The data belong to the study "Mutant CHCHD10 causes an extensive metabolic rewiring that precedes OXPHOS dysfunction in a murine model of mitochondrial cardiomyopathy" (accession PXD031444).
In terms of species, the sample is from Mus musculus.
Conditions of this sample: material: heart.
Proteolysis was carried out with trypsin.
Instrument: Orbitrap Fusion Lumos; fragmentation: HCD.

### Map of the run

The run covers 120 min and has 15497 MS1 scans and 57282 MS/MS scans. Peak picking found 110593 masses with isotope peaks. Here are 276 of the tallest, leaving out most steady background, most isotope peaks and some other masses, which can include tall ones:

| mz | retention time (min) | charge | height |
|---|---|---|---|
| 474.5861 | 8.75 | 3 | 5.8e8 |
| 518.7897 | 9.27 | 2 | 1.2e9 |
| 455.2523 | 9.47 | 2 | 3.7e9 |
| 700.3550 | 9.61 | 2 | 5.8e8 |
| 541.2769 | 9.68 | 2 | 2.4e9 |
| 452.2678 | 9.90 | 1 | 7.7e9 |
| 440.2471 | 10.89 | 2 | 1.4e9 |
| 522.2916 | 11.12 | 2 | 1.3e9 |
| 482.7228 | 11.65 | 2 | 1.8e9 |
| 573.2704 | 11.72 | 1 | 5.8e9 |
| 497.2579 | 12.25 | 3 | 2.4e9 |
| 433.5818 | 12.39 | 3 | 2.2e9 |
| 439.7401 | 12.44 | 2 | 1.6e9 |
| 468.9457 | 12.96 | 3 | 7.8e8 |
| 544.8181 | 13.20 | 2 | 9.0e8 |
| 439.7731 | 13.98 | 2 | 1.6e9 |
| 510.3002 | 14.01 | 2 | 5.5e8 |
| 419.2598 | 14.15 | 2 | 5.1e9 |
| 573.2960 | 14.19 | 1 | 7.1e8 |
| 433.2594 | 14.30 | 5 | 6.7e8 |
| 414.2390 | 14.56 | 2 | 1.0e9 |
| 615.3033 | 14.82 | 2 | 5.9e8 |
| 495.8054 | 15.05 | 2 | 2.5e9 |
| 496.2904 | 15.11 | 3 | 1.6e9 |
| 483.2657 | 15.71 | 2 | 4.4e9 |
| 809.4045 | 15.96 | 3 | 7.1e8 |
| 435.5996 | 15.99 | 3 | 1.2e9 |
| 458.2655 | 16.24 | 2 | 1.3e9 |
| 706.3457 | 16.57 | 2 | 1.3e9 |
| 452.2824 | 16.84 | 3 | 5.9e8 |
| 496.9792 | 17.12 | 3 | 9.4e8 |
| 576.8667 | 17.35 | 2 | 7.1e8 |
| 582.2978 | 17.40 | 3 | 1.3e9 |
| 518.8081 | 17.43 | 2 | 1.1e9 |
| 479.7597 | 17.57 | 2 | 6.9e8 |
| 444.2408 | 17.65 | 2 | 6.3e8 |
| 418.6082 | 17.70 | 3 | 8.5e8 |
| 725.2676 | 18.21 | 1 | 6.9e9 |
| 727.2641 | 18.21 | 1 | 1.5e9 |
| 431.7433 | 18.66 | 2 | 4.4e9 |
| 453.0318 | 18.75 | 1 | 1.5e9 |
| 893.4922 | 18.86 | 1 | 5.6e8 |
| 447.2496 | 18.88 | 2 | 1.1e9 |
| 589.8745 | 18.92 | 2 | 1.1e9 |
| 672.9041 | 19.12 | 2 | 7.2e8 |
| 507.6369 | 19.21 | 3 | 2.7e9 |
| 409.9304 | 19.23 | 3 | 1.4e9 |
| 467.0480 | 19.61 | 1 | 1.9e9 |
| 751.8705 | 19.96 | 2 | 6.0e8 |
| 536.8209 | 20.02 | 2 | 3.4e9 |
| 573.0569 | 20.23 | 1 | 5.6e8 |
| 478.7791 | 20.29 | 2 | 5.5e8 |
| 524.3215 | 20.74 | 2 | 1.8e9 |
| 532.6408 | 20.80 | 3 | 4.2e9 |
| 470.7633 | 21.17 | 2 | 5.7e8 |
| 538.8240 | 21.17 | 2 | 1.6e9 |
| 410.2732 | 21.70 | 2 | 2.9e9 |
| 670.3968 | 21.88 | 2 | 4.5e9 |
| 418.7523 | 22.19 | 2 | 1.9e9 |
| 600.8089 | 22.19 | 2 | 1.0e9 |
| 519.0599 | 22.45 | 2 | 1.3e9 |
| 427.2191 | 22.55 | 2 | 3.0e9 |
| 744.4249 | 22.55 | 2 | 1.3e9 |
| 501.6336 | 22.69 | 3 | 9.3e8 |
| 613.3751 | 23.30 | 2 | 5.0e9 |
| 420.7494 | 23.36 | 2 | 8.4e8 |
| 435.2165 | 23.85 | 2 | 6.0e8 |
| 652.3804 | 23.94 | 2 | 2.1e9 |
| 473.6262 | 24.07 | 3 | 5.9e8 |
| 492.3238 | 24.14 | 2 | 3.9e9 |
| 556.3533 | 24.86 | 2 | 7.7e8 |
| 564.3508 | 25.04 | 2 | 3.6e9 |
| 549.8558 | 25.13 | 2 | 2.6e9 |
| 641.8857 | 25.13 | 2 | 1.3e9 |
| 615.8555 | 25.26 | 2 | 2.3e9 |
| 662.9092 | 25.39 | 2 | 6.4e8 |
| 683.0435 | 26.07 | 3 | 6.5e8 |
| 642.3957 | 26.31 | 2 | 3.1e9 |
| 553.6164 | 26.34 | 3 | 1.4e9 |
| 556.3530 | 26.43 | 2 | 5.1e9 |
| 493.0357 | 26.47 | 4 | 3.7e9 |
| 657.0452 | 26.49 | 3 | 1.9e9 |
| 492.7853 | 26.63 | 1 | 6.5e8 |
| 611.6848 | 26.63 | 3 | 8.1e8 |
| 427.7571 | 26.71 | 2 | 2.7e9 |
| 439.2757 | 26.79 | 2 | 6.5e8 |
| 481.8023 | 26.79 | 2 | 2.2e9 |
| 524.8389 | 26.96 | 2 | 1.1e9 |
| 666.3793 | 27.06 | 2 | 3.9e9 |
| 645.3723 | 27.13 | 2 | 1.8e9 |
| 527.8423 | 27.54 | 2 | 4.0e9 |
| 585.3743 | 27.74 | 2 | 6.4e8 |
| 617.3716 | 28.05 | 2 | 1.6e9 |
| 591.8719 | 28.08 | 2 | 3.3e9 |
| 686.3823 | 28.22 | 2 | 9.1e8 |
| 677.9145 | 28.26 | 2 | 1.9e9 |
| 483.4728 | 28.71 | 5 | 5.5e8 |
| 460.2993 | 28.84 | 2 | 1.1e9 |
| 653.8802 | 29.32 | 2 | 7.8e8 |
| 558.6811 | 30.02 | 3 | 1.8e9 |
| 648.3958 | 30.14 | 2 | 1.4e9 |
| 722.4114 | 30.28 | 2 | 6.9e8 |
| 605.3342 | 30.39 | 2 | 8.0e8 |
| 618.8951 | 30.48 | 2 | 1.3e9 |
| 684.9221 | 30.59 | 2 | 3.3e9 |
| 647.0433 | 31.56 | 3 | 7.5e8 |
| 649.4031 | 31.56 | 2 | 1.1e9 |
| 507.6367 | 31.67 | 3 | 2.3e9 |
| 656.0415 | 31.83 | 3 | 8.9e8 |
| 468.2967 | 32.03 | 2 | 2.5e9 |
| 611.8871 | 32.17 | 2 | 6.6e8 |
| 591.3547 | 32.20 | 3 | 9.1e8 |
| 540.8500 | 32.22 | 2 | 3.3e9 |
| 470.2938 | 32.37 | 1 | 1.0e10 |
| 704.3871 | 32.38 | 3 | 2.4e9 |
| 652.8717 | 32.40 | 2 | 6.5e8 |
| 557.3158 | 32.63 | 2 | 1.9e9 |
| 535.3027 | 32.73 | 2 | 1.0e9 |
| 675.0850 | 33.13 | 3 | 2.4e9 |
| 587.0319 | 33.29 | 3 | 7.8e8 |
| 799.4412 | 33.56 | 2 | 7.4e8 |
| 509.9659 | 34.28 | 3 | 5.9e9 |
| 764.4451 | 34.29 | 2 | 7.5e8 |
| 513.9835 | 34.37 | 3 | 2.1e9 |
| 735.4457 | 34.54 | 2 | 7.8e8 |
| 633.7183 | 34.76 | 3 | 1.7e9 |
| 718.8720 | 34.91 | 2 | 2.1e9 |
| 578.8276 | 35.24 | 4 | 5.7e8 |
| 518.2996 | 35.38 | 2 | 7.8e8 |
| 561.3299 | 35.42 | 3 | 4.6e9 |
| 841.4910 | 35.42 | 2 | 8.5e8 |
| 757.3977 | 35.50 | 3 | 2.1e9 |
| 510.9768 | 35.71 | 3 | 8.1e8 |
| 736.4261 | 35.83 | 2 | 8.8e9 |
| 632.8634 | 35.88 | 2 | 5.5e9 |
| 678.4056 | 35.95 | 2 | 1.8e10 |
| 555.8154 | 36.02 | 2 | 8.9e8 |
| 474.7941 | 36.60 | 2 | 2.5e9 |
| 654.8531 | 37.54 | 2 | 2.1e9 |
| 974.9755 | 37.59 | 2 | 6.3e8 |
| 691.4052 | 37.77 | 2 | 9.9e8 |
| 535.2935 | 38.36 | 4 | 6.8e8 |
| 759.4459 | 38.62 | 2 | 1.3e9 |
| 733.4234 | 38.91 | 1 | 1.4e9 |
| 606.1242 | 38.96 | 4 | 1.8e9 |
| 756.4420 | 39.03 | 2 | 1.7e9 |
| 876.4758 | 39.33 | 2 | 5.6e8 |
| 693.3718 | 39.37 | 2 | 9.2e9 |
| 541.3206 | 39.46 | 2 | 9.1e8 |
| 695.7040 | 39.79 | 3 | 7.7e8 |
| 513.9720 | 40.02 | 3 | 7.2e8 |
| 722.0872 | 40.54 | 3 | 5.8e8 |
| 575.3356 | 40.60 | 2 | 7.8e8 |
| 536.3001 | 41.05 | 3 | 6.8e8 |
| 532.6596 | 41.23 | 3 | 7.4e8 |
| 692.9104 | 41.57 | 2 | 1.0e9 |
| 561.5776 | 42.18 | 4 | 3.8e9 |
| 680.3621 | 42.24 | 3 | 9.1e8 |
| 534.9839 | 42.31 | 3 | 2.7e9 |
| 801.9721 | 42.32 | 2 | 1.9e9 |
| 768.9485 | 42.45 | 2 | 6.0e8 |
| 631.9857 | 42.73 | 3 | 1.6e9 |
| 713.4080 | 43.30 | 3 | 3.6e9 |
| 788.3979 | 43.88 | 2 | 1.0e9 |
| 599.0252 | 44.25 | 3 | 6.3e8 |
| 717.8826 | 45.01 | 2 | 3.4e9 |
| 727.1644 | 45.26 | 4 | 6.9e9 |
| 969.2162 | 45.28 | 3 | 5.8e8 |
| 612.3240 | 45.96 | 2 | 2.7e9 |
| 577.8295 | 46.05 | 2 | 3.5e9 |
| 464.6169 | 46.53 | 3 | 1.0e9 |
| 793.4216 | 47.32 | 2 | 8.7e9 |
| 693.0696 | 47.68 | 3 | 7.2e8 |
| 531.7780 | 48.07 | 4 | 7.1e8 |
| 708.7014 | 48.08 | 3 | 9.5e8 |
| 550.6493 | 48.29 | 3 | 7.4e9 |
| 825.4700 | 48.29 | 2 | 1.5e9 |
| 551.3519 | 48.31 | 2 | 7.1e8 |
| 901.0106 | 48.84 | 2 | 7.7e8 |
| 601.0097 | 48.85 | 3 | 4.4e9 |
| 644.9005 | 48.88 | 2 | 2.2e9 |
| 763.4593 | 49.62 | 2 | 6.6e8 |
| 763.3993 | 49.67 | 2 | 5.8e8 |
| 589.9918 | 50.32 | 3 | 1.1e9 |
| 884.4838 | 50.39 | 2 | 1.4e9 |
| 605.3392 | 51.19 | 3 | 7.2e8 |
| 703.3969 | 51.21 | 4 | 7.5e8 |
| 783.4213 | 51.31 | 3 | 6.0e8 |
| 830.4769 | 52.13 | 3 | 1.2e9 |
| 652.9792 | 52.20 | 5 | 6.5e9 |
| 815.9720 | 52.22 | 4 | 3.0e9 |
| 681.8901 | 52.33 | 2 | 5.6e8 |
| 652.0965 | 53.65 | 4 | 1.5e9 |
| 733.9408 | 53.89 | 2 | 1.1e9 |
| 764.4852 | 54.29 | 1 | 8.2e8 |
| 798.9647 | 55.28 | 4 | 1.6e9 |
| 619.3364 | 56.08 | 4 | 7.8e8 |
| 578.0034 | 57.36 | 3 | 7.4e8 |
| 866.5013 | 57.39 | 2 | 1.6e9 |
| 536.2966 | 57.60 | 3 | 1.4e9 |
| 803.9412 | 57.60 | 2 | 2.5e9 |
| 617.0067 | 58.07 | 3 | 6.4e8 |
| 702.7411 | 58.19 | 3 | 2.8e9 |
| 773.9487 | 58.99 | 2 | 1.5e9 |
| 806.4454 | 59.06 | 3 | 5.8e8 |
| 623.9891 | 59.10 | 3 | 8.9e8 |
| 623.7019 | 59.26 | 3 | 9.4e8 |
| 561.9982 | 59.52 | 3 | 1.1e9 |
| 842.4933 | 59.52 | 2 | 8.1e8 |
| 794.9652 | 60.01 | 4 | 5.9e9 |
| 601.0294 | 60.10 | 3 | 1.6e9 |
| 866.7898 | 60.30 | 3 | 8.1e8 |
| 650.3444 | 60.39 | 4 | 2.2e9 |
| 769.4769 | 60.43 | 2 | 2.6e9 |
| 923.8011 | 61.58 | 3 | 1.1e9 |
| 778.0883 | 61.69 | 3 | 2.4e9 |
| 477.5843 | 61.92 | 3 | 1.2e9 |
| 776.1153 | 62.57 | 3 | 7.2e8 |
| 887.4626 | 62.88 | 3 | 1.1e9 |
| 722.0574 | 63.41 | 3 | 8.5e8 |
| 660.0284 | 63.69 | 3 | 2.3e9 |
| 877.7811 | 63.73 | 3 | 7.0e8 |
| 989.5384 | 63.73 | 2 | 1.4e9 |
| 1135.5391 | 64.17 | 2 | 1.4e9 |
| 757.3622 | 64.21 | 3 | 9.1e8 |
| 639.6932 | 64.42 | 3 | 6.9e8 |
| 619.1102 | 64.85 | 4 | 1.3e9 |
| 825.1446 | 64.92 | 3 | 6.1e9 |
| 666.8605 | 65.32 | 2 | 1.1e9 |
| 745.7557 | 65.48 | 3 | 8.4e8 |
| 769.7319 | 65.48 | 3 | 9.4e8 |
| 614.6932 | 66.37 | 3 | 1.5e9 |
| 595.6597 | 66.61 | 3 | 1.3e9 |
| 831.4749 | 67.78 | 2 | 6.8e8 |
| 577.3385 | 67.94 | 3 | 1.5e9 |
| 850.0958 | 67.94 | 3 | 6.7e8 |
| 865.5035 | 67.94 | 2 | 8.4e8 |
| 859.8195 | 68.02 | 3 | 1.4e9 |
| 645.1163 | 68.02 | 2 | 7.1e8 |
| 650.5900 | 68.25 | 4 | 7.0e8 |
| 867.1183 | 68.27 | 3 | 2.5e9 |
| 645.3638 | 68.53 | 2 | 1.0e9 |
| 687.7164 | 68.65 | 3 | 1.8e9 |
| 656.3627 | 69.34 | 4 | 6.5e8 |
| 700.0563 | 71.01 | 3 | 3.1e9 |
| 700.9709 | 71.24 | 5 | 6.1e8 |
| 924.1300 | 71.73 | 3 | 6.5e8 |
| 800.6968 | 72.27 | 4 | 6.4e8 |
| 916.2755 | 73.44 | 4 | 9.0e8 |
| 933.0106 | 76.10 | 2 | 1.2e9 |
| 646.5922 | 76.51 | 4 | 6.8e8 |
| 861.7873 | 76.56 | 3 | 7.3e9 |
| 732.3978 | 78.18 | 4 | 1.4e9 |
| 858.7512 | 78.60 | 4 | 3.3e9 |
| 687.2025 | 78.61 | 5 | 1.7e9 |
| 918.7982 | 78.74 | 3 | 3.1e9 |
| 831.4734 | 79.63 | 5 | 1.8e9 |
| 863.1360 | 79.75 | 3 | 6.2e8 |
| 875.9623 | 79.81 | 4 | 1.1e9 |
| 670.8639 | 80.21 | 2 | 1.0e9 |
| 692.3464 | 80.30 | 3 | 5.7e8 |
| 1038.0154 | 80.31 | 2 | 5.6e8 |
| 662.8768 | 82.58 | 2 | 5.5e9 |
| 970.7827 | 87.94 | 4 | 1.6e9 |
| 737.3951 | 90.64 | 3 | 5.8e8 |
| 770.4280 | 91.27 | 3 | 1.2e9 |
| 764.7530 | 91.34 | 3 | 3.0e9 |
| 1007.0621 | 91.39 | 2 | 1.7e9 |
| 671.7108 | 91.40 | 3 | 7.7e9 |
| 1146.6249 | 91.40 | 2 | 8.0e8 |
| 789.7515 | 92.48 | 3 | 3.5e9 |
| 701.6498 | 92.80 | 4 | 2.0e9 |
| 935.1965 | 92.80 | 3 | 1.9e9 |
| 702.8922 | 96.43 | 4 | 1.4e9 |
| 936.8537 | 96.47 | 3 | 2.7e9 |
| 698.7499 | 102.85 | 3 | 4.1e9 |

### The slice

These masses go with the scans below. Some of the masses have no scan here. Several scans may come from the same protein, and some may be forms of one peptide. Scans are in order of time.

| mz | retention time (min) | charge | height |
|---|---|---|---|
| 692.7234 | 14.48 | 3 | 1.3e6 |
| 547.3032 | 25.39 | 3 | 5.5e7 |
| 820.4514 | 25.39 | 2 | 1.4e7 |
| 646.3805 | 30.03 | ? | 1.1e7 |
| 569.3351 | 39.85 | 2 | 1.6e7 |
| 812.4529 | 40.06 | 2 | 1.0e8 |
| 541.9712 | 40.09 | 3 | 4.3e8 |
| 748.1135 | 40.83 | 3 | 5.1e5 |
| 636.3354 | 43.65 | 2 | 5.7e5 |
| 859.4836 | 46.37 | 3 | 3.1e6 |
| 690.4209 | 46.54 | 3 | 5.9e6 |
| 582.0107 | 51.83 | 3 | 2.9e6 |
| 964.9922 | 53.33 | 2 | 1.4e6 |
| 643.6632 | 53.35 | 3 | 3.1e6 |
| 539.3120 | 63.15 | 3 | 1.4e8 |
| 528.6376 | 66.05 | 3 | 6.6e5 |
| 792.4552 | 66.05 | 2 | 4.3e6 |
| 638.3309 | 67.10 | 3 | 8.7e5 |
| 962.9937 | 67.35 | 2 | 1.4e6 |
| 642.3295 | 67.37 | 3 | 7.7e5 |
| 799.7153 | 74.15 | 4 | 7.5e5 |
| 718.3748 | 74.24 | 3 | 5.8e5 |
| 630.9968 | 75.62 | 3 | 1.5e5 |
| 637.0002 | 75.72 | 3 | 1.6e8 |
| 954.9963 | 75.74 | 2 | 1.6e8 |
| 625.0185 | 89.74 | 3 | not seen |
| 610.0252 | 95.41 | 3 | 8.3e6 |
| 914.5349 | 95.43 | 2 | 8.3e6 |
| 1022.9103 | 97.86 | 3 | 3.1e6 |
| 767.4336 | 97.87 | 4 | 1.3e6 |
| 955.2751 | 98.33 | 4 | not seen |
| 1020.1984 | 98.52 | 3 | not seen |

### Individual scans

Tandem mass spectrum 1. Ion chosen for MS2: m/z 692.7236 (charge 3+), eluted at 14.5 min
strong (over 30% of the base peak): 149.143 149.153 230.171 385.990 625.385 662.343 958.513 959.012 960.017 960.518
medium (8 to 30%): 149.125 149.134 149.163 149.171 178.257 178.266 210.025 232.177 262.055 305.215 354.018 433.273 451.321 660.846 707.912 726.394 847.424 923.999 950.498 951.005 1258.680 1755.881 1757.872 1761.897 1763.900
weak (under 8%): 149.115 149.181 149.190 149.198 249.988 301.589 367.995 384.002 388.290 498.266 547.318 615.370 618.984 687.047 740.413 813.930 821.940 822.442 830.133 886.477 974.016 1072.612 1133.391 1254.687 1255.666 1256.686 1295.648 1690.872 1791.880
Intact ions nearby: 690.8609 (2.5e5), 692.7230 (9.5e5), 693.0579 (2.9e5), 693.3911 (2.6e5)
Fragment annotation: 451.321: y1; 625.385: y3; 740.413: y4; 615.370: y6++; 707.912: y8++; 822.442: y10++; 433.273: b1; 547.318: b2; 662.343: b3; 847.424: b5; 726.394: b8++; 813.930: y10-NH3++; 687.047: precursor-NH3+++; 305.215: whole tag
Candidates:
1. [TMTpro]-QNDGQGK[TMTpro]DSSK[TMTpro] - 99%
Protein: Bifunctional glutamate/proline--tRNA ligase (Eprs1, Q8CGC7)

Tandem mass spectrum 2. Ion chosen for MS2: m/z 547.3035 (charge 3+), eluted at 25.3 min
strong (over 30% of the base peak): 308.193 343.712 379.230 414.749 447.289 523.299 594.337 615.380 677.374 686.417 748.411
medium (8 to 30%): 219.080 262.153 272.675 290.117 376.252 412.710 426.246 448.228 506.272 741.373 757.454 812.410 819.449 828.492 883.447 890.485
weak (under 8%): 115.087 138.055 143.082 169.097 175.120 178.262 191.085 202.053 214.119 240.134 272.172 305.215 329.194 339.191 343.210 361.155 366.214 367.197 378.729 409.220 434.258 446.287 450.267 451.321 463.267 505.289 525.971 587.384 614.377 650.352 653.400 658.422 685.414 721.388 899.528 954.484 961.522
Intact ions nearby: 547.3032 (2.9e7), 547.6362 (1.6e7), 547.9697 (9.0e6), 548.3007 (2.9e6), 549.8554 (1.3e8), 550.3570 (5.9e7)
Fragment annotation: 175.120: y1; 272.172: y2; 329.194: y3; 426.246: y4; 523.299: y5; 262.153: y5++; 594.337: y6; 741.373: y7; 812.410: y8; 883.447: y9; 954.484: y10; 376.252: b1; 447.289: b2; 615.380: b4; 686.417: b5; 757.454: b6; 828.492: b7; 899.528: b8; 409.220: y4-NH3; 506.272: y5-NH3; 677.374: y7-CH4SO; 748.411: y8-CH4SO; 819.449: y9-CH4SO; 890.485: y10-CH4SO; 961.522: y11-CH4SO; 587.384: a4; 658.422: a5; 525.971: precursor-CH4SO+++; 115.087: int. AA-CO; 143.082: int. AA; 169.097: int. AP; 191.085: int. AM[Oxidation]-CO; 214.119: int. AAA; 219.080: int. AM[Oxidation]; 240.134: int. APA; 290.117: int. AAM[Oxidation]; 361.155: int. AAAM[Oxidation]; 305.215: whole tag
Candidates:
1. [TMTpro]-AAPAAAAAM[Oxidation]APPGPR - 99%
Protein: Dihydrolipoyllysine-residue acetyltransferase component of pyruvate dehydrogenase complex, mitochondrial (Dlat, Q8BMF4)

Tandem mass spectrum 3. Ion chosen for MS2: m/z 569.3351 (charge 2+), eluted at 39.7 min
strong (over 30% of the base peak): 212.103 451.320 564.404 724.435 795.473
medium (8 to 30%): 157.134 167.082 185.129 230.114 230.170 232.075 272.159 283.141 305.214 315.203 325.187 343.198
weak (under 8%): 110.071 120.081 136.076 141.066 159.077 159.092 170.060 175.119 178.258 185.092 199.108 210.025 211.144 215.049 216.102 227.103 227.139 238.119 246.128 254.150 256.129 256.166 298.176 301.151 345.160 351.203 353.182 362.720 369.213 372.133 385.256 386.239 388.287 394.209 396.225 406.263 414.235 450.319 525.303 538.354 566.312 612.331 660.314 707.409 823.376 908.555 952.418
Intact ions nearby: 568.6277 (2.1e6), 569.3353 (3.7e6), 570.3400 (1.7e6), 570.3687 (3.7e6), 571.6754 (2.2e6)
Fragment annotation: 451.320: y1; 564.404: y2; 724.435: y3; 795.473: y4; 908.555: y5; 159.077: b2; 230.114: b3; 343.198: b4; 414.235: b5; 707.409: y3-NH3; 525.303: y7-NH3++; 141.066: b2-H2O; 212.103: b3-H2O; 325.187: b4-H2O; 396.225: b5-H2O; 315.203: a4; 386.239: a5; 157.134: int. AL-CO; 185.129: int. AL; 232.075: int. AC[Carbamidomethyl]; 254.150: int. SAL-H2O; 256.166: int. ALA; 272.159: int. SAL; 345.160: int. LAC[Carbamidomethyl]; 305.214: whole tag
Candidates:
1. ASALAC[Carbamidomethyl]LK[TMTpro] - 99%
Protein: Dihydrolipoyllysine-residue acetyltransferase component of pyruvate dehydrogenase complex, mitochondrial (Dlat, Q8BMF4)

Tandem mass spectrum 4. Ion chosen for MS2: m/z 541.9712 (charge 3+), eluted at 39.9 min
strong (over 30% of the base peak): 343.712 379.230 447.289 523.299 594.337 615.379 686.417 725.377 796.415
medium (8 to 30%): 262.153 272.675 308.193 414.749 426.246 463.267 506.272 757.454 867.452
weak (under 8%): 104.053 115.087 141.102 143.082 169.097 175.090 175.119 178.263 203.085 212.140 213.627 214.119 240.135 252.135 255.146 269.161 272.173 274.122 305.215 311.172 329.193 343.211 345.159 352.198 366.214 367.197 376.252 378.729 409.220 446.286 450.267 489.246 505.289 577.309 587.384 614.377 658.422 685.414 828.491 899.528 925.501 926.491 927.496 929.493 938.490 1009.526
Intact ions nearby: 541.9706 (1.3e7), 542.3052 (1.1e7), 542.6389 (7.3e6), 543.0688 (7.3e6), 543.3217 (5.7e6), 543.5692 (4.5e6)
Against scan 2, the neutral mass is about 16.00 Da lighter. The peaks in common include scan 2's b8, y1, y2, y3, y4, y5, y5++ and y6. Shifted by that mass: that scan's y7 to 725.377, y8 to 796.415, y9 to 867.452, y10 to 938.490.
Fragment annotation: 175.119: y1; 272.173: y2; 329.193: y3; 426.246: y4; 213.627: y4++; 523.299: y5; 262.153: y5++; 594.337: y6; 725.377: y7; 796.415: y8; 867.452: y9; 938.490: y10; 1009.526: y11; 376.252: b1; 447.289: b2; 615.379: b4; 686.417: b5; 757.454: b6; 828.491: b7; 899.528: b8; 255.146: y2-NH3; 409.220: y4-NH3; 506.272: y5-NH3; 577.309: y6-NH3; 587.384: a4; 658.422: a5; 115.087: int. AA-CO; 141.102: int. AP-CO; 143.082: int. AA; 169.097: int. AP; 175.090: int. AM-CO; 203.085: int. AM; 214.119: int. AAA; 240.135: int. APA; 252.135: int. PPG; 274.122: int. AAM; 311.172: int. APAA; 345.159: int. AAAM; 104.053: M immonium; 305.215: whole tag
Candidates:
1. [TMTpro]-AAPAAAAAMAPPGPR - 99%
Protein: Dihydrolipoyllysine-residue acetyltransferase component of pyruvate dehydrogenase complex, mitochondrial (Dlat, Q8BMF4)

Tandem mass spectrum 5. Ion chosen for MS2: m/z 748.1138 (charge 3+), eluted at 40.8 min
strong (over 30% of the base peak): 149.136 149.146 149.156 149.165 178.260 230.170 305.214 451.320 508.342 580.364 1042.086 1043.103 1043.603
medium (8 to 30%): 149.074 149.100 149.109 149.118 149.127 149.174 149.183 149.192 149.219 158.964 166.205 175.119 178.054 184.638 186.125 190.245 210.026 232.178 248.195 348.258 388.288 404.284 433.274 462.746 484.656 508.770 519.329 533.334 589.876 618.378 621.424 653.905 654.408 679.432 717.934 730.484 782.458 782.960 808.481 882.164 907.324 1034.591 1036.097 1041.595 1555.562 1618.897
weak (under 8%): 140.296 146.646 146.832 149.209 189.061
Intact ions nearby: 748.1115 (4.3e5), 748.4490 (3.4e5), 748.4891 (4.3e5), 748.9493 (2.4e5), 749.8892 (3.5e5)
Fragment annotation: 451.320: y1; 580.364: y2; 679.432: y3; 808.481: y4; 433.274: b1; 533.334: b4++; 589.876: b5++; 653.905: b6++; 717.934: b7++; 782.458: b8++; 305.214: whole tag; 654.408: b6++ isotope; 782.960: b8++ isotope
Candidates:
1. [TMTpro]-QK[TMTpro]AELQQEVEK[TMTpro] - 99%
Protein: Transcription factor MafG (Mafg, O54790)

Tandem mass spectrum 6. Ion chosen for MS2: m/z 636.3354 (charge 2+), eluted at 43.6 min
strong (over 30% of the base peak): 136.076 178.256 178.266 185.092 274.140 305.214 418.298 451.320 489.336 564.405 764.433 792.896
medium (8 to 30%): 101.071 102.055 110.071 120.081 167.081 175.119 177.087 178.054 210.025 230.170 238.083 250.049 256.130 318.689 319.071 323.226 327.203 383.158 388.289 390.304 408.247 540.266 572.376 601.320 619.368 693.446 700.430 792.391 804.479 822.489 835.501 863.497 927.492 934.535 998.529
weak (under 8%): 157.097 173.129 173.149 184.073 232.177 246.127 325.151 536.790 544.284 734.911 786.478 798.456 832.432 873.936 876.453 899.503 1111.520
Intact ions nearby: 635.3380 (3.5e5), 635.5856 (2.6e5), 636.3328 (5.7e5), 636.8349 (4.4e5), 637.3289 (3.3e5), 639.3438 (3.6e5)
Fragment annotation: 177.087: y2; 274.140: y3; 418.298: b1; 489.336: b2; 764.433: b4; 927.492: b5; 998.529: b6; 256.130: y3-H2O; 572.376: b3-CH4SO; 700.430: b4-CH4SO; 863.497: b5-CH4SO; 934.535: b6-CH4SO; 390.304: a1; 899.503: a5; 101.071: Q immonium; 136.076: Y immonium; 305.214: whole tag
Candidates:
1. [TMTpro]-LAM[Oxidation]QYAPSA - 99%
Protein: Coatomer subunit epsilon (Cope, O89079)

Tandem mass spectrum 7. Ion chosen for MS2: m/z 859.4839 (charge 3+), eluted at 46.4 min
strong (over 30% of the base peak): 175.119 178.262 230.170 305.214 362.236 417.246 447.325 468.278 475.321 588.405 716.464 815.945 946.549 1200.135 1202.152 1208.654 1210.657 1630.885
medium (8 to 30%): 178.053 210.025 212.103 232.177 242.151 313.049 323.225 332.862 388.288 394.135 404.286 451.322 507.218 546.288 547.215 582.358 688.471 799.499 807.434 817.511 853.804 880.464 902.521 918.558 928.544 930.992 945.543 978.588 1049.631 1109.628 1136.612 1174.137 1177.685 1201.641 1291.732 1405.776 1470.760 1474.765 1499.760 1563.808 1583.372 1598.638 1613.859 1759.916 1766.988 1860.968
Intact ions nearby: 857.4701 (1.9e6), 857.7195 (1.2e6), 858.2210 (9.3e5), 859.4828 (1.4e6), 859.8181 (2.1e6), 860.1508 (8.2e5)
Fragment annotation: 175.119: y1; 417.246: y3; 546.288: y4; 978.588: y5; 1049.631: y6; 1177.685: y7; 1291.732: y8; 1405.776: y9; 1630.885: y11; 815.945: y11++; 1759.916: y12; 880.464: y12++; 1860.968: y13; 930.992: y13++; 362.236: b1; 475.321: b2; 588.405: b3; 716.464: b4; 817.511: b5; 946.549: b6; 1613.859: y11-NH3; 807.434: y11-NH3++; 799.499: b5-H2O; 928.544: b6-H2O; 447.325: a2; 688.471: a4; 918.558: a6; 853.804: precursor-NH3+++; 242.151: int. LQ; 305.214: whole tag
Candidates:
1. [TMTpro]-GLLQTEPQNNQAK[TMTpro]ELER - 99%
Protein: Mitochondrial fission 1 protein (Fis1, Q9CQ92)

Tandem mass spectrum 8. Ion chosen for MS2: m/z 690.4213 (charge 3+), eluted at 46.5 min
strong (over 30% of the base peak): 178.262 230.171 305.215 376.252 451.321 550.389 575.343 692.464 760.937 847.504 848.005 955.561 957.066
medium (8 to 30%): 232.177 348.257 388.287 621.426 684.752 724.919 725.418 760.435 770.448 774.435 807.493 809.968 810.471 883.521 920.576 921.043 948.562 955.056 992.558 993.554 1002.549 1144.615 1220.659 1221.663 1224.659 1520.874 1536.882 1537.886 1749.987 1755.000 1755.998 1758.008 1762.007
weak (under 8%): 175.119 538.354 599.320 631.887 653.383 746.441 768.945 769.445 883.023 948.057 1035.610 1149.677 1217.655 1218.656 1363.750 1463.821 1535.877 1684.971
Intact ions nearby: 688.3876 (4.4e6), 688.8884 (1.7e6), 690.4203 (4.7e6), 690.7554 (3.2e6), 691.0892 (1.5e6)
Fragment annotation: 451.321: y1; 550.389: y2; 621.426: y3; 692.464: y4; 807.493: y5; 920.576: y6; 1035.610: y7; 847.504: y10++; 376.252: b1; 1149.677: b5; 575.343: b5++; 631.887: b6++; 724.919: b8++; 760.435: b9++; 809.968: b10++; 348.257: a1; 774.435: int. PK[TMTpro]ED; 1002.549: int. PK[TMTpro]EDID; 305.215: whole tag; 725.418: b8++ isotope; 760.937: b9++ isotope; 848.005: y10++ isotope
Candidates:
1. [TMTpro]-APK[TMTpro]EDIDAAVK[TMTpro] - 99%
Protein: Bifunctional glutamate/proline--tRNA ligase (Eprs1, Q8CGC7)

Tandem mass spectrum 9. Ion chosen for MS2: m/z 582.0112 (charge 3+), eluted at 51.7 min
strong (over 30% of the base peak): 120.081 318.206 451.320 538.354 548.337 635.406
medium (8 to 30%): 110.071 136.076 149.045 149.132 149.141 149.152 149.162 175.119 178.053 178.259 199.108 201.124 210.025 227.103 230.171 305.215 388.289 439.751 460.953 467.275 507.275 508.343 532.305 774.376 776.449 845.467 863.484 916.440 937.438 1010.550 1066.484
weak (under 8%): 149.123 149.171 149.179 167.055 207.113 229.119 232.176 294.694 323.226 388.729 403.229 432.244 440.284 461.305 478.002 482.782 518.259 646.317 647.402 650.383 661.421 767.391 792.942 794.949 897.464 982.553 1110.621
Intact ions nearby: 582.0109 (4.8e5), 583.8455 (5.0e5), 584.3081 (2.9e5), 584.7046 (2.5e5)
Fragment annotation: 451.320: y1; 538.354: y2; 635.406: y3; 318.206: y3++; 548.337: b2; 661.421: b3; 776.449: b4; 388.729: b4++; 863.484: b5; 432.244: b5++; 1010.550: b6; 845.467: b5-H2O; 982.553: a6; 201.124: int. DI-CO; 229.119: int. DI; 120.081: F immonium; 305.215: whole tag
Candidates:
1. K[TMTpro]DIDSFVPSK[TMTpro] - 98%
Protein: Dihydrolipoyllysine-residue acetyltransferase component of pyruvate dehydrogenase complex, mitochondrial (Dlat, Q8BMF4)

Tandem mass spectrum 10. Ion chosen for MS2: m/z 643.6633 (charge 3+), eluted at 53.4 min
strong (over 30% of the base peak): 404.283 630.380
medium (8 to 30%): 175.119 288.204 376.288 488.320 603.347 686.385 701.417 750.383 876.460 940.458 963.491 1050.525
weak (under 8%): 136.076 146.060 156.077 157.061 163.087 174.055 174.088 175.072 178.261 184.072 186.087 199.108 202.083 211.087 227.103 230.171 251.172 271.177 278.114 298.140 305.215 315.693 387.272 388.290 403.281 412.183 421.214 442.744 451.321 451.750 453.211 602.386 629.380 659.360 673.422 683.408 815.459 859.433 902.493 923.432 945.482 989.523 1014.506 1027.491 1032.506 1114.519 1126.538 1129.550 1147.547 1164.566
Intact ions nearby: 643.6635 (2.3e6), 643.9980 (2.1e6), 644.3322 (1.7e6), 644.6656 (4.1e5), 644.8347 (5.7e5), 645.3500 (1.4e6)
Fragment annotation: 175.119: y1; 288.204: y2; 387.272: y3; 488.320: y4; 603.347: y5; 750.383: y6; 940.458: y7; 1027.491: y8; 1114.519: y9; 404.283: b1; 630.380: b3; 701.417: b4; 815.459: b5; 902.493: b6; 989.523: b7; 271.177: y2-NH3; 686.385: y6-CH4SO; 876.460: y7-CH4SO; 923.432: y7-NH3; 963.491: y8-CH4SO; 1050.525: y9-CH4SO; 1164.566: y10-CH4SO; 683.408: b4-H2O; 376.288: a1; 602.386: a3; 673.422: a4; 157.061: int. SS-H2O; 174.088: int. NS-CO; 175.072: int. SS; 184.072: int. NS-H2O; 186.087: int. AN; 199.108: int. PE-CO; 202.083: int. NS; 227.103: int. PE; 278.114: int. SW[Trp->Kynurenin]; 298.140: int. PEA; 412.183: int. PEAN; 305.215: whole tag
Candidates:
1. [TMTpro]-VPEANSSW[Trp->Kynurenin]M[Oxidation]DTVIR - 90%
Protein: Dihydrolipoyllysine-residue acetyltransferase component of pyruvate dehydrogenase complex, mitochondrial (Dlat, Q8BMF4)

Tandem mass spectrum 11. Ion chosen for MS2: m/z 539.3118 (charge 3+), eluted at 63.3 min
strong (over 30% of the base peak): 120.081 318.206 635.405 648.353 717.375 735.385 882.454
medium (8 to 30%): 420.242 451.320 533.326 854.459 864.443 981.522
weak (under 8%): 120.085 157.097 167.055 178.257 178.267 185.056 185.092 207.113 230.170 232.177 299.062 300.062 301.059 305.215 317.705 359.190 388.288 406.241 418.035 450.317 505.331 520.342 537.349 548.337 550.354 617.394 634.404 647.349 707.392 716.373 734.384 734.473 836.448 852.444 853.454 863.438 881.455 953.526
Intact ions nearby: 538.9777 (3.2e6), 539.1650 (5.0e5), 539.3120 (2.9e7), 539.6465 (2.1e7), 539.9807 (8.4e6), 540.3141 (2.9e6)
Relative to scan 9, the neutral mass is about 128.10 Da lighter. Recurring here: scan 9's y1, y3 and y3++. Moved by the same mass: that scan's b2 to 420.242 (b1 here), b3 to 533.326 (b2 here), b4 to 648.353 (b3 here), b5 to 735.385 (b4 here), b6 to 882.454 (b5 here).
Fragment annotation: 451.320: y1; 635.405: y3; 318.206: y3++; 734.473: y4; 420.242: b1; 533.326: b2; 648.353: b3; 735.385: b4; 882.454: b5; 981.522: b6; 520.342: y2-H2O; 617.394: y3-H2O; 717.375: b4-H2O; 864.443: b5-H2O; 505.331: a2; 707.392: a4; 854.459: a5; 953.526: a6; 157.097: int. PS-CO; 185.092: int. PS; 120.081: F immonium; 305.215: whole tag
Candidates:
1. [TMTpro]-DIDSFVPSK[TMTpro] - 99%
Protein: Dihydrolipoyllysine-residue acetyltransferase component of pyruvate dehydrogenase complex, mitochondrial (Dlat, Q8BMF4)

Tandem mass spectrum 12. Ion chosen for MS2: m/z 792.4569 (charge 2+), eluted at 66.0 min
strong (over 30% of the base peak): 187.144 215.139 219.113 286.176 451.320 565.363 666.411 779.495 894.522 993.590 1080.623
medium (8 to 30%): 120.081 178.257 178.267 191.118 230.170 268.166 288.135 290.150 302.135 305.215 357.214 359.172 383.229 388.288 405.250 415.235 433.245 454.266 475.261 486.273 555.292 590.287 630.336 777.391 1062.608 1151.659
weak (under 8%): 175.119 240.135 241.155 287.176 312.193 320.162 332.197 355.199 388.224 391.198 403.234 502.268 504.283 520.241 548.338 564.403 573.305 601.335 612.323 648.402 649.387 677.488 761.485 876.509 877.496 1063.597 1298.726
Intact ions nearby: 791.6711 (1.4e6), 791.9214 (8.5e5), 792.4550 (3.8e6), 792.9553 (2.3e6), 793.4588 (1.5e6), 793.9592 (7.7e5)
Fragment annotation: 451.320: y1; 565.363: y2; 666.411: y3; 779.495: y4; 894.522: y5; 993.590: y6; 1080.623: y7; 1151.659: y8; 1298.726: y9; 215.139: b2; 286.176: b3; 433.245: b4; 504.283: b5; 548.338: y2-NH3; 648.402: y3-H2O; 649.387: y3-NH3; 761.485: y4-H2O; 876.509: y5-H2O; 877.496: y5-NH3; 1062.608: y7-H2O; 1063.597: y7-NH3; 268.166: b3-H2O; 415.235: b4-H2O; 486.273: b5-H2O; 573.305: b6-H2O; 187.144: a2; 405.250: a4; 191.118: int. AF-CO; 219.113: int. AF; 290.150: int. AFA; 302.135: int. SVD; 332.197: int. LAF; 403.234: int. LAFA; 120.081: F immonium; 305.215: whole tag
Candidates:
1. TLAFASVDLTNK[TMTpro] - 99%
Protein: Acyl-coenzyme A thioesterase 13 (Acot13, Q9CQR4)

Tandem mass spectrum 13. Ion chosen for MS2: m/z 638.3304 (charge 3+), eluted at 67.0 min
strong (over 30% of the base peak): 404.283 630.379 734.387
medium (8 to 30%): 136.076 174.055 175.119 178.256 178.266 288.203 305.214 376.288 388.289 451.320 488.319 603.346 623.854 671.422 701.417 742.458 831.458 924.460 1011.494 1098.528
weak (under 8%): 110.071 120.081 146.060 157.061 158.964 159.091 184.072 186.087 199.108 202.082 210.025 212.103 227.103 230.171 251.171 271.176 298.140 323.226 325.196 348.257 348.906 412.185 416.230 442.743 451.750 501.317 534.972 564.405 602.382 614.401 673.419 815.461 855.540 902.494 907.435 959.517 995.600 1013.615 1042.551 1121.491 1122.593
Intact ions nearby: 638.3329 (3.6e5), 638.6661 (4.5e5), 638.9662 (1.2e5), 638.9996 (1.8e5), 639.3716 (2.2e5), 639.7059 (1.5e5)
Relative to scan 10, the neutral mass is about 16.00 Da lighter. The peaks in common include that scan's b3, b4, b5, b6, y1, y2, y4 and y5. Shifted by that mass: that scan's y6 to 734.387, y7 to 924.460, y8 to 1011.494, y9 to 1098.528.
Fragment annotation: 175.119: y1; 288.203: y2; 488.319: y4; 603.346: y5; 734.387: y6; 924.460: y7; 1011.494: y8; 1098.528: y9; 404.283: b1; 630.379: b3; 701.417: b4; 815.461: b5; 902.494: b6; 271.176: y2-NH3; 907.435: y7-NH3; 376.288: a1; 602.382: a3; 673.419: a4; 184.072: int. NS-H2O; 186.087: int. AN; 199.108: int. PE-CO; 202.082: int. NS; 227.103: int. PE; 298.140: int. PEA; 412.185: int. PEAN; 159.091: W immonium; 305.214: whole tag
Candidates:
1. [TMTpro]-VPEANSSW[Trp->Kynurenin]MDTVIR - 90%
Protein: Dihydrolipoyllysine-residue acetyltransferase component of pyruvate dehydrogenase complex, mitochondrial (Dlat, Q8BMF4)

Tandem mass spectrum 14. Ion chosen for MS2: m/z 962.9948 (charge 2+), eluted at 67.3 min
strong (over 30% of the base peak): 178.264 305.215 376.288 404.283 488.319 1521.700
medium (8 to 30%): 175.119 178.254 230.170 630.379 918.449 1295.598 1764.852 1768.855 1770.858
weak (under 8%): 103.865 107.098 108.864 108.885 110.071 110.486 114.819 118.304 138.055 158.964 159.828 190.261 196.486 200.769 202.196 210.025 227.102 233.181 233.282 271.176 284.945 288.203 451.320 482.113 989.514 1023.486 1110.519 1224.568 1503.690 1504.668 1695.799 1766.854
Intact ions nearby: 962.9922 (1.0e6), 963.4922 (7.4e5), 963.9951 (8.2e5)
Compared with scan 10, the neutral mass is about 3.99 Da lighter. Shared peaks include scan 10's b1, b3, b7, y1, y2 and y4. Moved by the same mass: scan 10's y8 to 1023.486, y9 to 1110.519.
Fragment annotation: 175.119: y1; 288.203: y2; 488.319: y4; 1023.486: y8; 1110.519: y9; 1224.568: y10; 1295.598: y11; 1521.700: y13; 404.283: b1; 630.379: b3; 989.514: b7; 271.176: y2-NH3; 918.449: y7-H2O; 1503.690: y13-H2O; 1504.668: y13-NH3; 376.288: a1; 227.102: int. PE; 305.215: whole tag
Candidates:
1. [TMTpro]-VPEANSSWM[Oxidation]DTVIR - 99%
Protein: Dihydrolipoyllysine-residue acetyltransferase component of pyruvate dehydrogenase complex, mitochondrial (Dlat, Q8BMF4)

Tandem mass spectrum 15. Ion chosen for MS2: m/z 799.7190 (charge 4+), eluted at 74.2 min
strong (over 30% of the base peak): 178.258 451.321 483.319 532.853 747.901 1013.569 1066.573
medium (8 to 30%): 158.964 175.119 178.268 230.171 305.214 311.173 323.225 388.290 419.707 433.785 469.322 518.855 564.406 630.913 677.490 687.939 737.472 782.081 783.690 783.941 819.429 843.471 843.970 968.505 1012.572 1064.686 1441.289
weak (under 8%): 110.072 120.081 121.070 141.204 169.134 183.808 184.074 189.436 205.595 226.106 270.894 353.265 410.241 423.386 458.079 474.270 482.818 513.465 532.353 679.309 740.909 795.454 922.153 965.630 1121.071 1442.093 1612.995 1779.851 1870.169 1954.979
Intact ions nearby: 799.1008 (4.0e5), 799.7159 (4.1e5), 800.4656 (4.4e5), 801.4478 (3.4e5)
Fragment annotation: 175.119: y1; 474.270: y4; 747.901: y10++; 968.505: y14++; 1066.573: y16++; 433.785: b2++; 965.630: b3; 483.319: b3++; 1064.686: b4; 532.853: b4++; 630.913: b6++; 687.939: b7++; 737.472: b8++; 795.454: precursor-NH3++++; 311.173: int. PVN; 410.241: int. VPVN; 305.214: whole tag
Candidates:
1. [TMTpro]-K[TMTpro]EVVPVNVLDAQEEMK[TMTpro]EVAR - 90%
Protein: Bifunctional glutamate/proline--tRNA ligase (Eprs1, Q8CGC7)

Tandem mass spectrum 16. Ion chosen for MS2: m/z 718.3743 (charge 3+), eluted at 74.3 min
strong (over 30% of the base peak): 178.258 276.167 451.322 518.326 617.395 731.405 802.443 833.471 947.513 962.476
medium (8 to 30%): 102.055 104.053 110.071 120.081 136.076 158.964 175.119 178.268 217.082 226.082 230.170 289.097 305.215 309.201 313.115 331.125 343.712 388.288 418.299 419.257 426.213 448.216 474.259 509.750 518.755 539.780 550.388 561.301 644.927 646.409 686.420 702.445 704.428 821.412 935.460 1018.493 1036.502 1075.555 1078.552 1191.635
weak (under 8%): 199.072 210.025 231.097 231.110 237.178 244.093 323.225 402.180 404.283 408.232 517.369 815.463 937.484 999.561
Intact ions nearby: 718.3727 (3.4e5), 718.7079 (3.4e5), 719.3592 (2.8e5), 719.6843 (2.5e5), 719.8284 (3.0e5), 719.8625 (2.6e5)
Fragment annotation: 175.119: y1; 276.167: y2; 448.216: y4; 561.301: y5; 731.405: y7; 802.443: y8; 962.476: y9; 1075.555: y10; 419.257: b1; 518.326: b2; 617.395: b3; 704.428: b4; 833.471: b5; 947.513: b6; 1078.552: b7; 1191.635: b8; 686.420: b4-H2O; 815.463: b5-H2O; 199.072: int. SE-H2O; 217.082: int. SE; 226.082: int. EN-H2O; 244.093: int. EN; 289.097: int. C[Carbamidomethyl]AG; 313.115: int. SEN-H2O; 331.125: int. SEN; 402.180: int. LC[Carbamidomethyl]AG; 102.055: E immonium; 104.053: M immonium; 305.215: whole tag
Candidates:
1. [TMTpro]-NVVSENMLC[Carbamidomethyl]AGIIGDTR - 99%
Protein: Vitamin K-dependent protein C (Proc, P33587)

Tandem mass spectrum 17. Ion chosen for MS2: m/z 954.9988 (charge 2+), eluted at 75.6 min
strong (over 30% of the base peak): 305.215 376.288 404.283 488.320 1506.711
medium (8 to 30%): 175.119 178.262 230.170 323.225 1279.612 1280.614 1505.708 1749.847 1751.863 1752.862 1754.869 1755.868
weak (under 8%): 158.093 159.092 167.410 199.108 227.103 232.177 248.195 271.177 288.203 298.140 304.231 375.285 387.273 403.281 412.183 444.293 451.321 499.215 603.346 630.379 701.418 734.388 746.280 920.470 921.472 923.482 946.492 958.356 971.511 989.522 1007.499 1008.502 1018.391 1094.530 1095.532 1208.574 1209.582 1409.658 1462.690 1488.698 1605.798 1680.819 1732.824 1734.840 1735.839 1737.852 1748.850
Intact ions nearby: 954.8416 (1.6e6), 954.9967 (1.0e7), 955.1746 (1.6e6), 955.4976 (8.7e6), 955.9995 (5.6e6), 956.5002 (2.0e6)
Against scan 13, this peptide measures about 3.99 Da lighter. Recurring here: that scan's b1, b3, b4, y1, y2, y4, y5 and y6. Shifted by that mass: scan 13's y7 to 920.470, y8 to 1007.499, y9 to 1094.530.
Fragment annotation: 175.119: y1; 288.203: y2; 387.273: y3; 488.320: y4; 603.346: y5; 734.388: y6; 920.470: y7; 1007.499: y8; 1094.530: y9; 1208.574: y10; 1279.612: y11; 1505.708: y13; 404.283: b1; 630.379: b3; 701.418: b4; 989.522: b7; 158.093: y1-NH3; 271.177: y2-NH3; 971.511: b7-H2O; 376.288: a1; 199.108: int. PE-CO; 227.103: int. PE; 298.140: int. PEA; 412.183: int. PEAN; 499.215: int. PEANS; 159.092: W immonium; 305.215: whole tag; 921.472: y7 isotope; 1008.502: y8 isotope; 1095.532: y9 isotope
Candidates:
1. [TMTpro]-VPEANSSWMDTVIR - 99%
Protein: Dihydrolipoyllysine-residue acetyltransferase component of pyruvate dehydrogenase complex, mitochondrial (Dlat, Q8BMF4)

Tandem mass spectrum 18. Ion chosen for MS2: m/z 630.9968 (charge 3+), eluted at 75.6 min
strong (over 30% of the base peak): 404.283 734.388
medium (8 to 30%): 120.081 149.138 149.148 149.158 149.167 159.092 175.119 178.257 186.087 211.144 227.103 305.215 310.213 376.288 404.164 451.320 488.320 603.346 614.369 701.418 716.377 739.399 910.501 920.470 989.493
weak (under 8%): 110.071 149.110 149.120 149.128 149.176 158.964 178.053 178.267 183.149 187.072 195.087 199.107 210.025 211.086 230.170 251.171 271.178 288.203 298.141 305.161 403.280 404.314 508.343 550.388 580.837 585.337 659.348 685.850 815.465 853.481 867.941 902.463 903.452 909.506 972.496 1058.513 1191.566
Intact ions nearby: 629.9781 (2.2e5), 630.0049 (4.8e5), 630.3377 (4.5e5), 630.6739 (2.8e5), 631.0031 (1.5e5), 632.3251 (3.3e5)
Against scan 17, the neutral mass is about 18.01 Da lighter. The peaks in common include scan 17's b1, b4, y1, y2, y4, y5, y6 and y7. Shifted by that mass: scan 17's y8 to 989.493.
Fragment annotation: 175.119: y1; 288.203: y2; 488.320: y4; 603.346: y5; 734.388: y6; 920.470: y7; 989.493: y8; 404.283: b1; 701.418: b4; 815.465: b5; 271.178: y2-NH3; 585.337: y5-H2O; 716.377: y6-H2O; 902.463: y7-H2O; 1058.513: y9-H2O; 376.288: a1; 186.087: int. AN; 199.107: int. PE-CO; 227.103: int. PE; 298.141: int. PEA; 159.092: W immonium; 305.215: whole tag
Candidates:
1. [TMTpro]-VPEANSS[Dehydrated]WMDTVIR - 75%
2. [TMTpro]-VPEANS[Dehydrated]SWMDTVIR - 10%
3. other - 15%
These differ only in where the modification sits.
Protein: Dihydrolipoyllysine-residue acetyltransferase component of pyruvate dehydrogenase complex, mitochondrial (Dlat, Q8BMF4)

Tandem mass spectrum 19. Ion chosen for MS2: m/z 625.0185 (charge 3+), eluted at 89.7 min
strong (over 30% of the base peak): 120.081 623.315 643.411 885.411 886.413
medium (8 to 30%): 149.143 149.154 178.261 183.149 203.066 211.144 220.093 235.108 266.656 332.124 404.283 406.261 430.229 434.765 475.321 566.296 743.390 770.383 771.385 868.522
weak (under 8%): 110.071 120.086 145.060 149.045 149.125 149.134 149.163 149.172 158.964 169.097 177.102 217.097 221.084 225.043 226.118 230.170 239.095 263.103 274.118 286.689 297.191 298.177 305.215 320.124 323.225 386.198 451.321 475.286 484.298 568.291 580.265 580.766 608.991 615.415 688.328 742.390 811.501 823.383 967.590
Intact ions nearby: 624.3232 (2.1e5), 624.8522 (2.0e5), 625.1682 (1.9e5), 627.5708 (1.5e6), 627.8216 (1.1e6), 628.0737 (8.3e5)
Fragment annotation: 220.093: y2; 430.229: y4; 404.283: b1; 475.321: b2; 643.411: b4; 811.501: b6; 868.522: b7; 967.590: b8; 203.066: y2-NH3; 615.415: a4; 226.118: int. PAG; 298.177: int. PIS; 120.081: F immonium; 305.215: whole tag
Candidates:
1. [TMTpro]-VAPAPAGVFTDIPISN - 99%
Protein: Dihydrolipoyllysine-residue acetyltransferase component of pyruvate dehydrogenase complex, mitochondrial (Dlat, Q8BMF4)

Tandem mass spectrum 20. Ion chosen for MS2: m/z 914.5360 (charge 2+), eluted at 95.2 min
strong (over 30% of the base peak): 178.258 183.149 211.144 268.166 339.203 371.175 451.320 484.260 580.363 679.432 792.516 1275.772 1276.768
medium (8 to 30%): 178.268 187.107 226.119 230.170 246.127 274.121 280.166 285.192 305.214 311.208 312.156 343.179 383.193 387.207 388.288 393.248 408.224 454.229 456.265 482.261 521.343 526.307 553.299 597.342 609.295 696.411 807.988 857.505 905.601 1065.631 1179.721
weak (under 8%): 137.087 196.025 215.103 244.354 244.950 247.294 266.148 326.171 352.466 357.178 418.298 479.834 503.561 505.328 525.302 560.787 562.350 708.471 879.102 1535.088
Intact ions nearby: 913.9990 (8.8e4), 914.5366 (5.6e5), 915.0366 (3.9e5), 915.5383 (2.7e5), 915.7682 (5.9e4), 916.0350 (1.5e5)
Fragment annotation: 451.320: y1; 580.363: y2; 679.432: y3; 792.516: y4; 905.601: y5; 1065.631: y6; 1275.772: y8; 215.103: b2; 312.156: b3; 482.261: b5; 553.299: b6; 562.350: y2-H2O; 187.107: a2; 525.302: a6; 226.119: int. GAP; 268.166: int. PLG; 339.203: int. PLGA; 371.175: int. PLC[Carbamidomethyl]; 387.207: int. LC[Carbamidomethyl]I; 484.260: int. PLC[Carbamidomethyl]I; 597.342: int. PLC[Carbamidomethyl]II; 696.411: int. PLC[Carbamidomethyl]IIV; 305.214: whole tag
Candidates:
1. DVPLGAPLC[Carbamidomethyl]IIVEK[TMTpro] - 99%
Protein: Dihydrolipoyllysine-residue acetyltransferase component of pyruvate dehydrogenase complex, mitochondrial (Dlat, Q8BMF4)

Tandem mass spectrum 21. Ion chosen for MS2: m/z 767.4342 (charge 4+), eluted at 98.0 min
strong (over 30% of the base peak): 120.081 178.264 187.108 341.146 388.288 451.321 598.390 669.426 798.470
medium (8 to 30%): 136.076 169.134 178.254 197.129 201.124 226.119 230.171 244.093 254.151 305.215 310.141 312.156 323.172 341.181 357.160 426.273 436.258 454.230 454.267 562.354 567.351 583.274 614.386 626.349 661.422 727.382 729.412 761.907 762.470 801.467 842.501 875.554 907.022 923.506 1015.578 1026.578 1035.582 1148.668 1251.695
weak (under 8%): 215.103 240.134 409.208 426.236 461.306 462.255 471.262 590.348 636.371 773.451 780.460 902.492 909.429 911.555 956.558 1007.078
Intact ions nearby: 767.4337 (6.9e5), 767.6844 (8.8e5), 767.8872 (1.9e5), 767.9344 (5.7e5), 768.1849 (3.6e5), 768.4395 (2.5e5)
Fragment annotation: 451.321: y1; 598.390: y2; 669.426: y3; 798.470: y4; 911.555: y5; 1026.578: y6; 1251.695: y8; 626.349: y8++; 842.501: y9++; 907.022: y10++; 956.558: y11++; 1007.078: y12++; 215.103: b2; 312.156: b3; 780.460: y4-H2O; 187.108: a2; 254.151: int. PVG; 341.146: int. PQD; 341.181: int. PVGS; 454.230: int. PQDI; 454.267: int. PVGSI; 567.351: int. PVGSII; 583.274: int. PQDIE; 661.422: int. VEK[TMTpro]; 762.470: int. TVEK[TMTpro]; 773.451: int. K[TMTpro]PQD; 120.081: F immonium; 305.215: whole tag
Candidates:
1. DVPVGSIIC[Carbamidomethyl]ITVEK[TMTpro]PQDIEAFK[TMTpro] - 99%
Protein: Dihydrolipoyllysine-residue acetyltransferase component of pyruvate dehydrogenase complex, mitochondrial (Dlat, Q8BMF4)

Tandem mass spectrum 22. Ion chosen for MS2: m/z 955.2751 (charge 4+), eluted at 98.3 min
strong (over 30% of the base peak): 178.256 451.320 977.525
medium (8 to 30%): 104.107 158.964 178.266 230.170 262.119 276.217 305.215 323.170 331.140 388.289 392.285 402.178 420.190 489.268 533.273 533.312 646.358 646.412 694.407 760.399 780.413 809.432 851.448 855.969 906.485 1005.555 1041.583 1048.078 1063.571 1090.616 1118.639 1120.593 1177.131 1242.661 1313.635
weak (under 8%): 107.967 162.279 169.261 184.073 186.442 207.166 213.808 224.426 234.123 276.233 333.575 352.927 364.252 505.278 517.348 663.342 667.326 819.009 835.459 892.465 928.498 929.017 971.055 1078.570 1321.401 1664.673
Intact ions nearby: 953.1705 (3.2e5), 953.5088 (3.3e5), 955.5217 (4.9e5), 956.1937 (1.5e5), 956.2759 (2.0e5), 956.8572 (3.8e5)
Fragment annotation: 451.320: y1; 694.407: y3; 809.432: y4; 977.525: y6; 489.268: y6++; 1090.616: y7; 1048.078: y14++; 262.119: b2; 420.190: b4; 533.273: b5; 646.358: b6; 760.399: b7; 1313.635: b12; 331.140: b3-H2O; 402.178: b4-H2O; 234.123: a2; 505.278: a5; 323.170: int. PPQ; 667.326: int. PPQAC[Carbamidomethyl]I; 305.215: whole tag
Candidates:
1. NFSAIINPPQAC[Carbamidomethyl]ILAIGASEDK[TMTpro]LIPADNEK[TMTpro] - 90%
Protein: Dihydrolipoyllysine-residue acetyltransferase component of pyruvate dehydrogenase complex, mitochondrial (Dlat, Q8BMF4)

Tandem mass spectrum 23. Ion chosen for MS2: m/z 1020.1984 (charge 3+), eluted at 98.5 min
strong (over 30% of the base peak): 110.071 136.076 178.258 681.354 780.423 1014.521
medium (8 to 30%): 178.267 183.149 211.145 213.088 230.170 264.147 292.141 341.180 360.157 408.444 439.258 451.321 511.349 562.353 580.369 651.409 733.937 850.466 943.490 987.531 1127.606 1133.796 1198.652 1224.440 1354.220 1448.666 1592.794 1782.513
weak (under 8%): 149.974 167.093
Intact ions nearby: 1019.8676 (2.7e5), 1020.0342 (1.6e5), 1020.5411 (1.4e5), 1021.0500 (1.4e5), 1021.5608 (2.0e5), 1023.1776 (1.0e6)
Fragment annotation: none made
Candidates: no peptide assigned

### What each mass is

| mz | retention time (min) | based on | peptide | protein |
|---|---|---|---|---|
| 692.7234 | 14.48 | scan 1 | [TMTpro]-QNDGQGK[TMTpro]DSSK[TMTpro] | Eprs1 |
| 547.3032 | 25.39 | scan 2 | [TMTpro]-AAPAAAAAM[Oxidation]APPGPR | Dlat |
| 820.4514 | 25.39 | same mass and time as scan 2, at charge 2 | [TMTpro]-AAPAAAAAM[Oxidation]APPGPR | Dlat |
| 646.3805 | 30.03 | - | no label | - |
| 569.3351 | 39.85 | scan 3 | ASALAC[Carbamidomethyl]LK[TMTpro] | Dlat |
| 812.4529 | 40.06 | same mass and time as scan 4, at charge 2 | [TMTpro]-AAPAAAAAMAPPGPR | Dlat |
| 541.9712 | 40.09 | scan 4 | [TMTpro]-AAPAAAAAMAPPGPR | Dlat |
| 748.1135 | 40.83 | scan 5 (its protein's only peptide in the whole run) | [TMTpro]-QK[TMTpro]AELQQEVEK[TMTpro] | Mafg (rests on one peptide) |
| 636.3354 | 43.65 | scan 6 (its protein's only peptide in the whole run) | [TMTpro]-LAM[Oxidation]QYAPSA | Cope (rests on one peptide) |
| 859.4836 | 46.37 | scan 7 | [TMTpro]-GLLQTEPQNNQAK[TMTpro]ELER | Fis1 |
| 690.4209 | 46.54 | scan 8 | [TMTpro]-APK[TMTpro]EDIDAAVK[TMTpro] | Eprs1 |
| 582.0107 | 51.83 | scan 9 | K[TMTpro]DIDSFVPSK[TMTpro] | Dlat |
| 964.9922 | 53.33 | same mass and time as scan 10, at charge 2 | [TMTpro]-VPEANSSW[Trp->Kynurenin]M[Oxidation]DTVIR | Dlat |
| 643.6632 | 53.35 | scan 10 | [TMTpro]-VPEANSSW[Trp->Kynurenin]M[Oxidation]DTVIR | Dlat |
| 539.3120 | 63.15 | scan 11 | [TMTpro]-DIDSFVPSK[TMTpro] | Dlat |
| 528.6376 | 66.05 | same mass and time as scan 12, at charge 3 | TLAFASVDLTNK[TMTpro] | Acot13 |
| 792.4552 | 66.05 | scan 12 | TLAFASVDLTNK[TMTpro] | Acot13 |
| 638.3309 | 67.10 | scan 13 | [TMTpro]-VPEANSSW[Trp->Kynurenin]MDTVIR | Dlat |
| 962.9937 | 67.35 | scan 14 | [TMTpro]-VPEANSSWM[Oxidation]DTVIR | Dlat |
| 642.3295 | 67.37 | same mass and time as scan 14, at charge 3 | [TMTpro]-VPEANSSWM[Oxidation]DTVIR | Dlat |
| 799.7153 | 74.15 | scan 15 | [TMTpro]-K[TMTpro]EVVPVNVLDAQEEMK[TMTpro]EVAR | Eprs1 |
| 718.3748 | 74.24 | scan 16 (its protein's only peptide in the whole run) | [TMTpro]-NVVSENMLC[Carbamidomethyl]AGIIGDTR | Proc (rests on one peptide) |
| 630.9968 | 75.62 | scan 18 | [TMTpro]-VPEANSS[Dehydrated]WMDTVIR (site uncertain) | Dlat |
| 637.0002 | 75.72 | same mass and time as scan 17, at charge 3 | [TMTpro]-VPEANSSWMDTVIR | Dlat |
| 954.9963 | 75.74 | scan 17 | [TMTpro]-VPEANSSWMDTVIR | Dlat |
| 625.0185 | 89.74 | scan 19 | [TMTpro]-VAPAPAGVFTDIPISN | Dlat |
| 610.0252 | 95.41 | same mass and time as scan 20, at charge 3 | DVPLGAPLC[Carbamidomethyl]IIVEK[TMTpro] | Dlat |
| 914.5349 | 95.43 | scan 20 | DVPLGAPLC[Carbamidomethyl]IIVEK[TMTpro] | Dlat |
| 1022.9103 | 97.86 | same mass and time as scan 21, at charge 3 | DVPVGSIIC[Carbamidomethyl]ITVEK[TMTpro]PQDIEAFK[TMTpro] | Dlat |
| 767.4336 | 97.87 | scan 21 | DVPVGSIIC[Carbamidomethyl]ITVEK[TMTpro]PQDIEAFK[TMTpro] | Dlat |
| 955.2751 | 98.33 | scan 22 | NFSAIINPPQAC[Carbamidomethyl]ILAIGASEDK[TMTpro]LIPADNEK[TMTpro] | Dlat |
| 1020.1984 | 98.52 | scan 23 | no label | - |

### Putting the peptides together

- Scans 1, 8 and 15: 3 peptides of Bifunctional glutamate/proline--tRNA ligase (Eprs1, Q8CGC7). These scans cover residues 513-532, 772-782 and 981-991 of its 1512 residues.
- Scans 2, 3, 4, 9, 10, 11, 13, 14, 17, 18, 19, 20, 21 and 22: 9 peptides of Dihydrolipoyllysine-residue acetyltransferase component of pyruvate dehydrogenase complex, mitochondrial (Dlat, Q8BMF4). These scans cover residues 155-176, 282-295, 382-422, 478-499 and 570-599 of its 642 residues.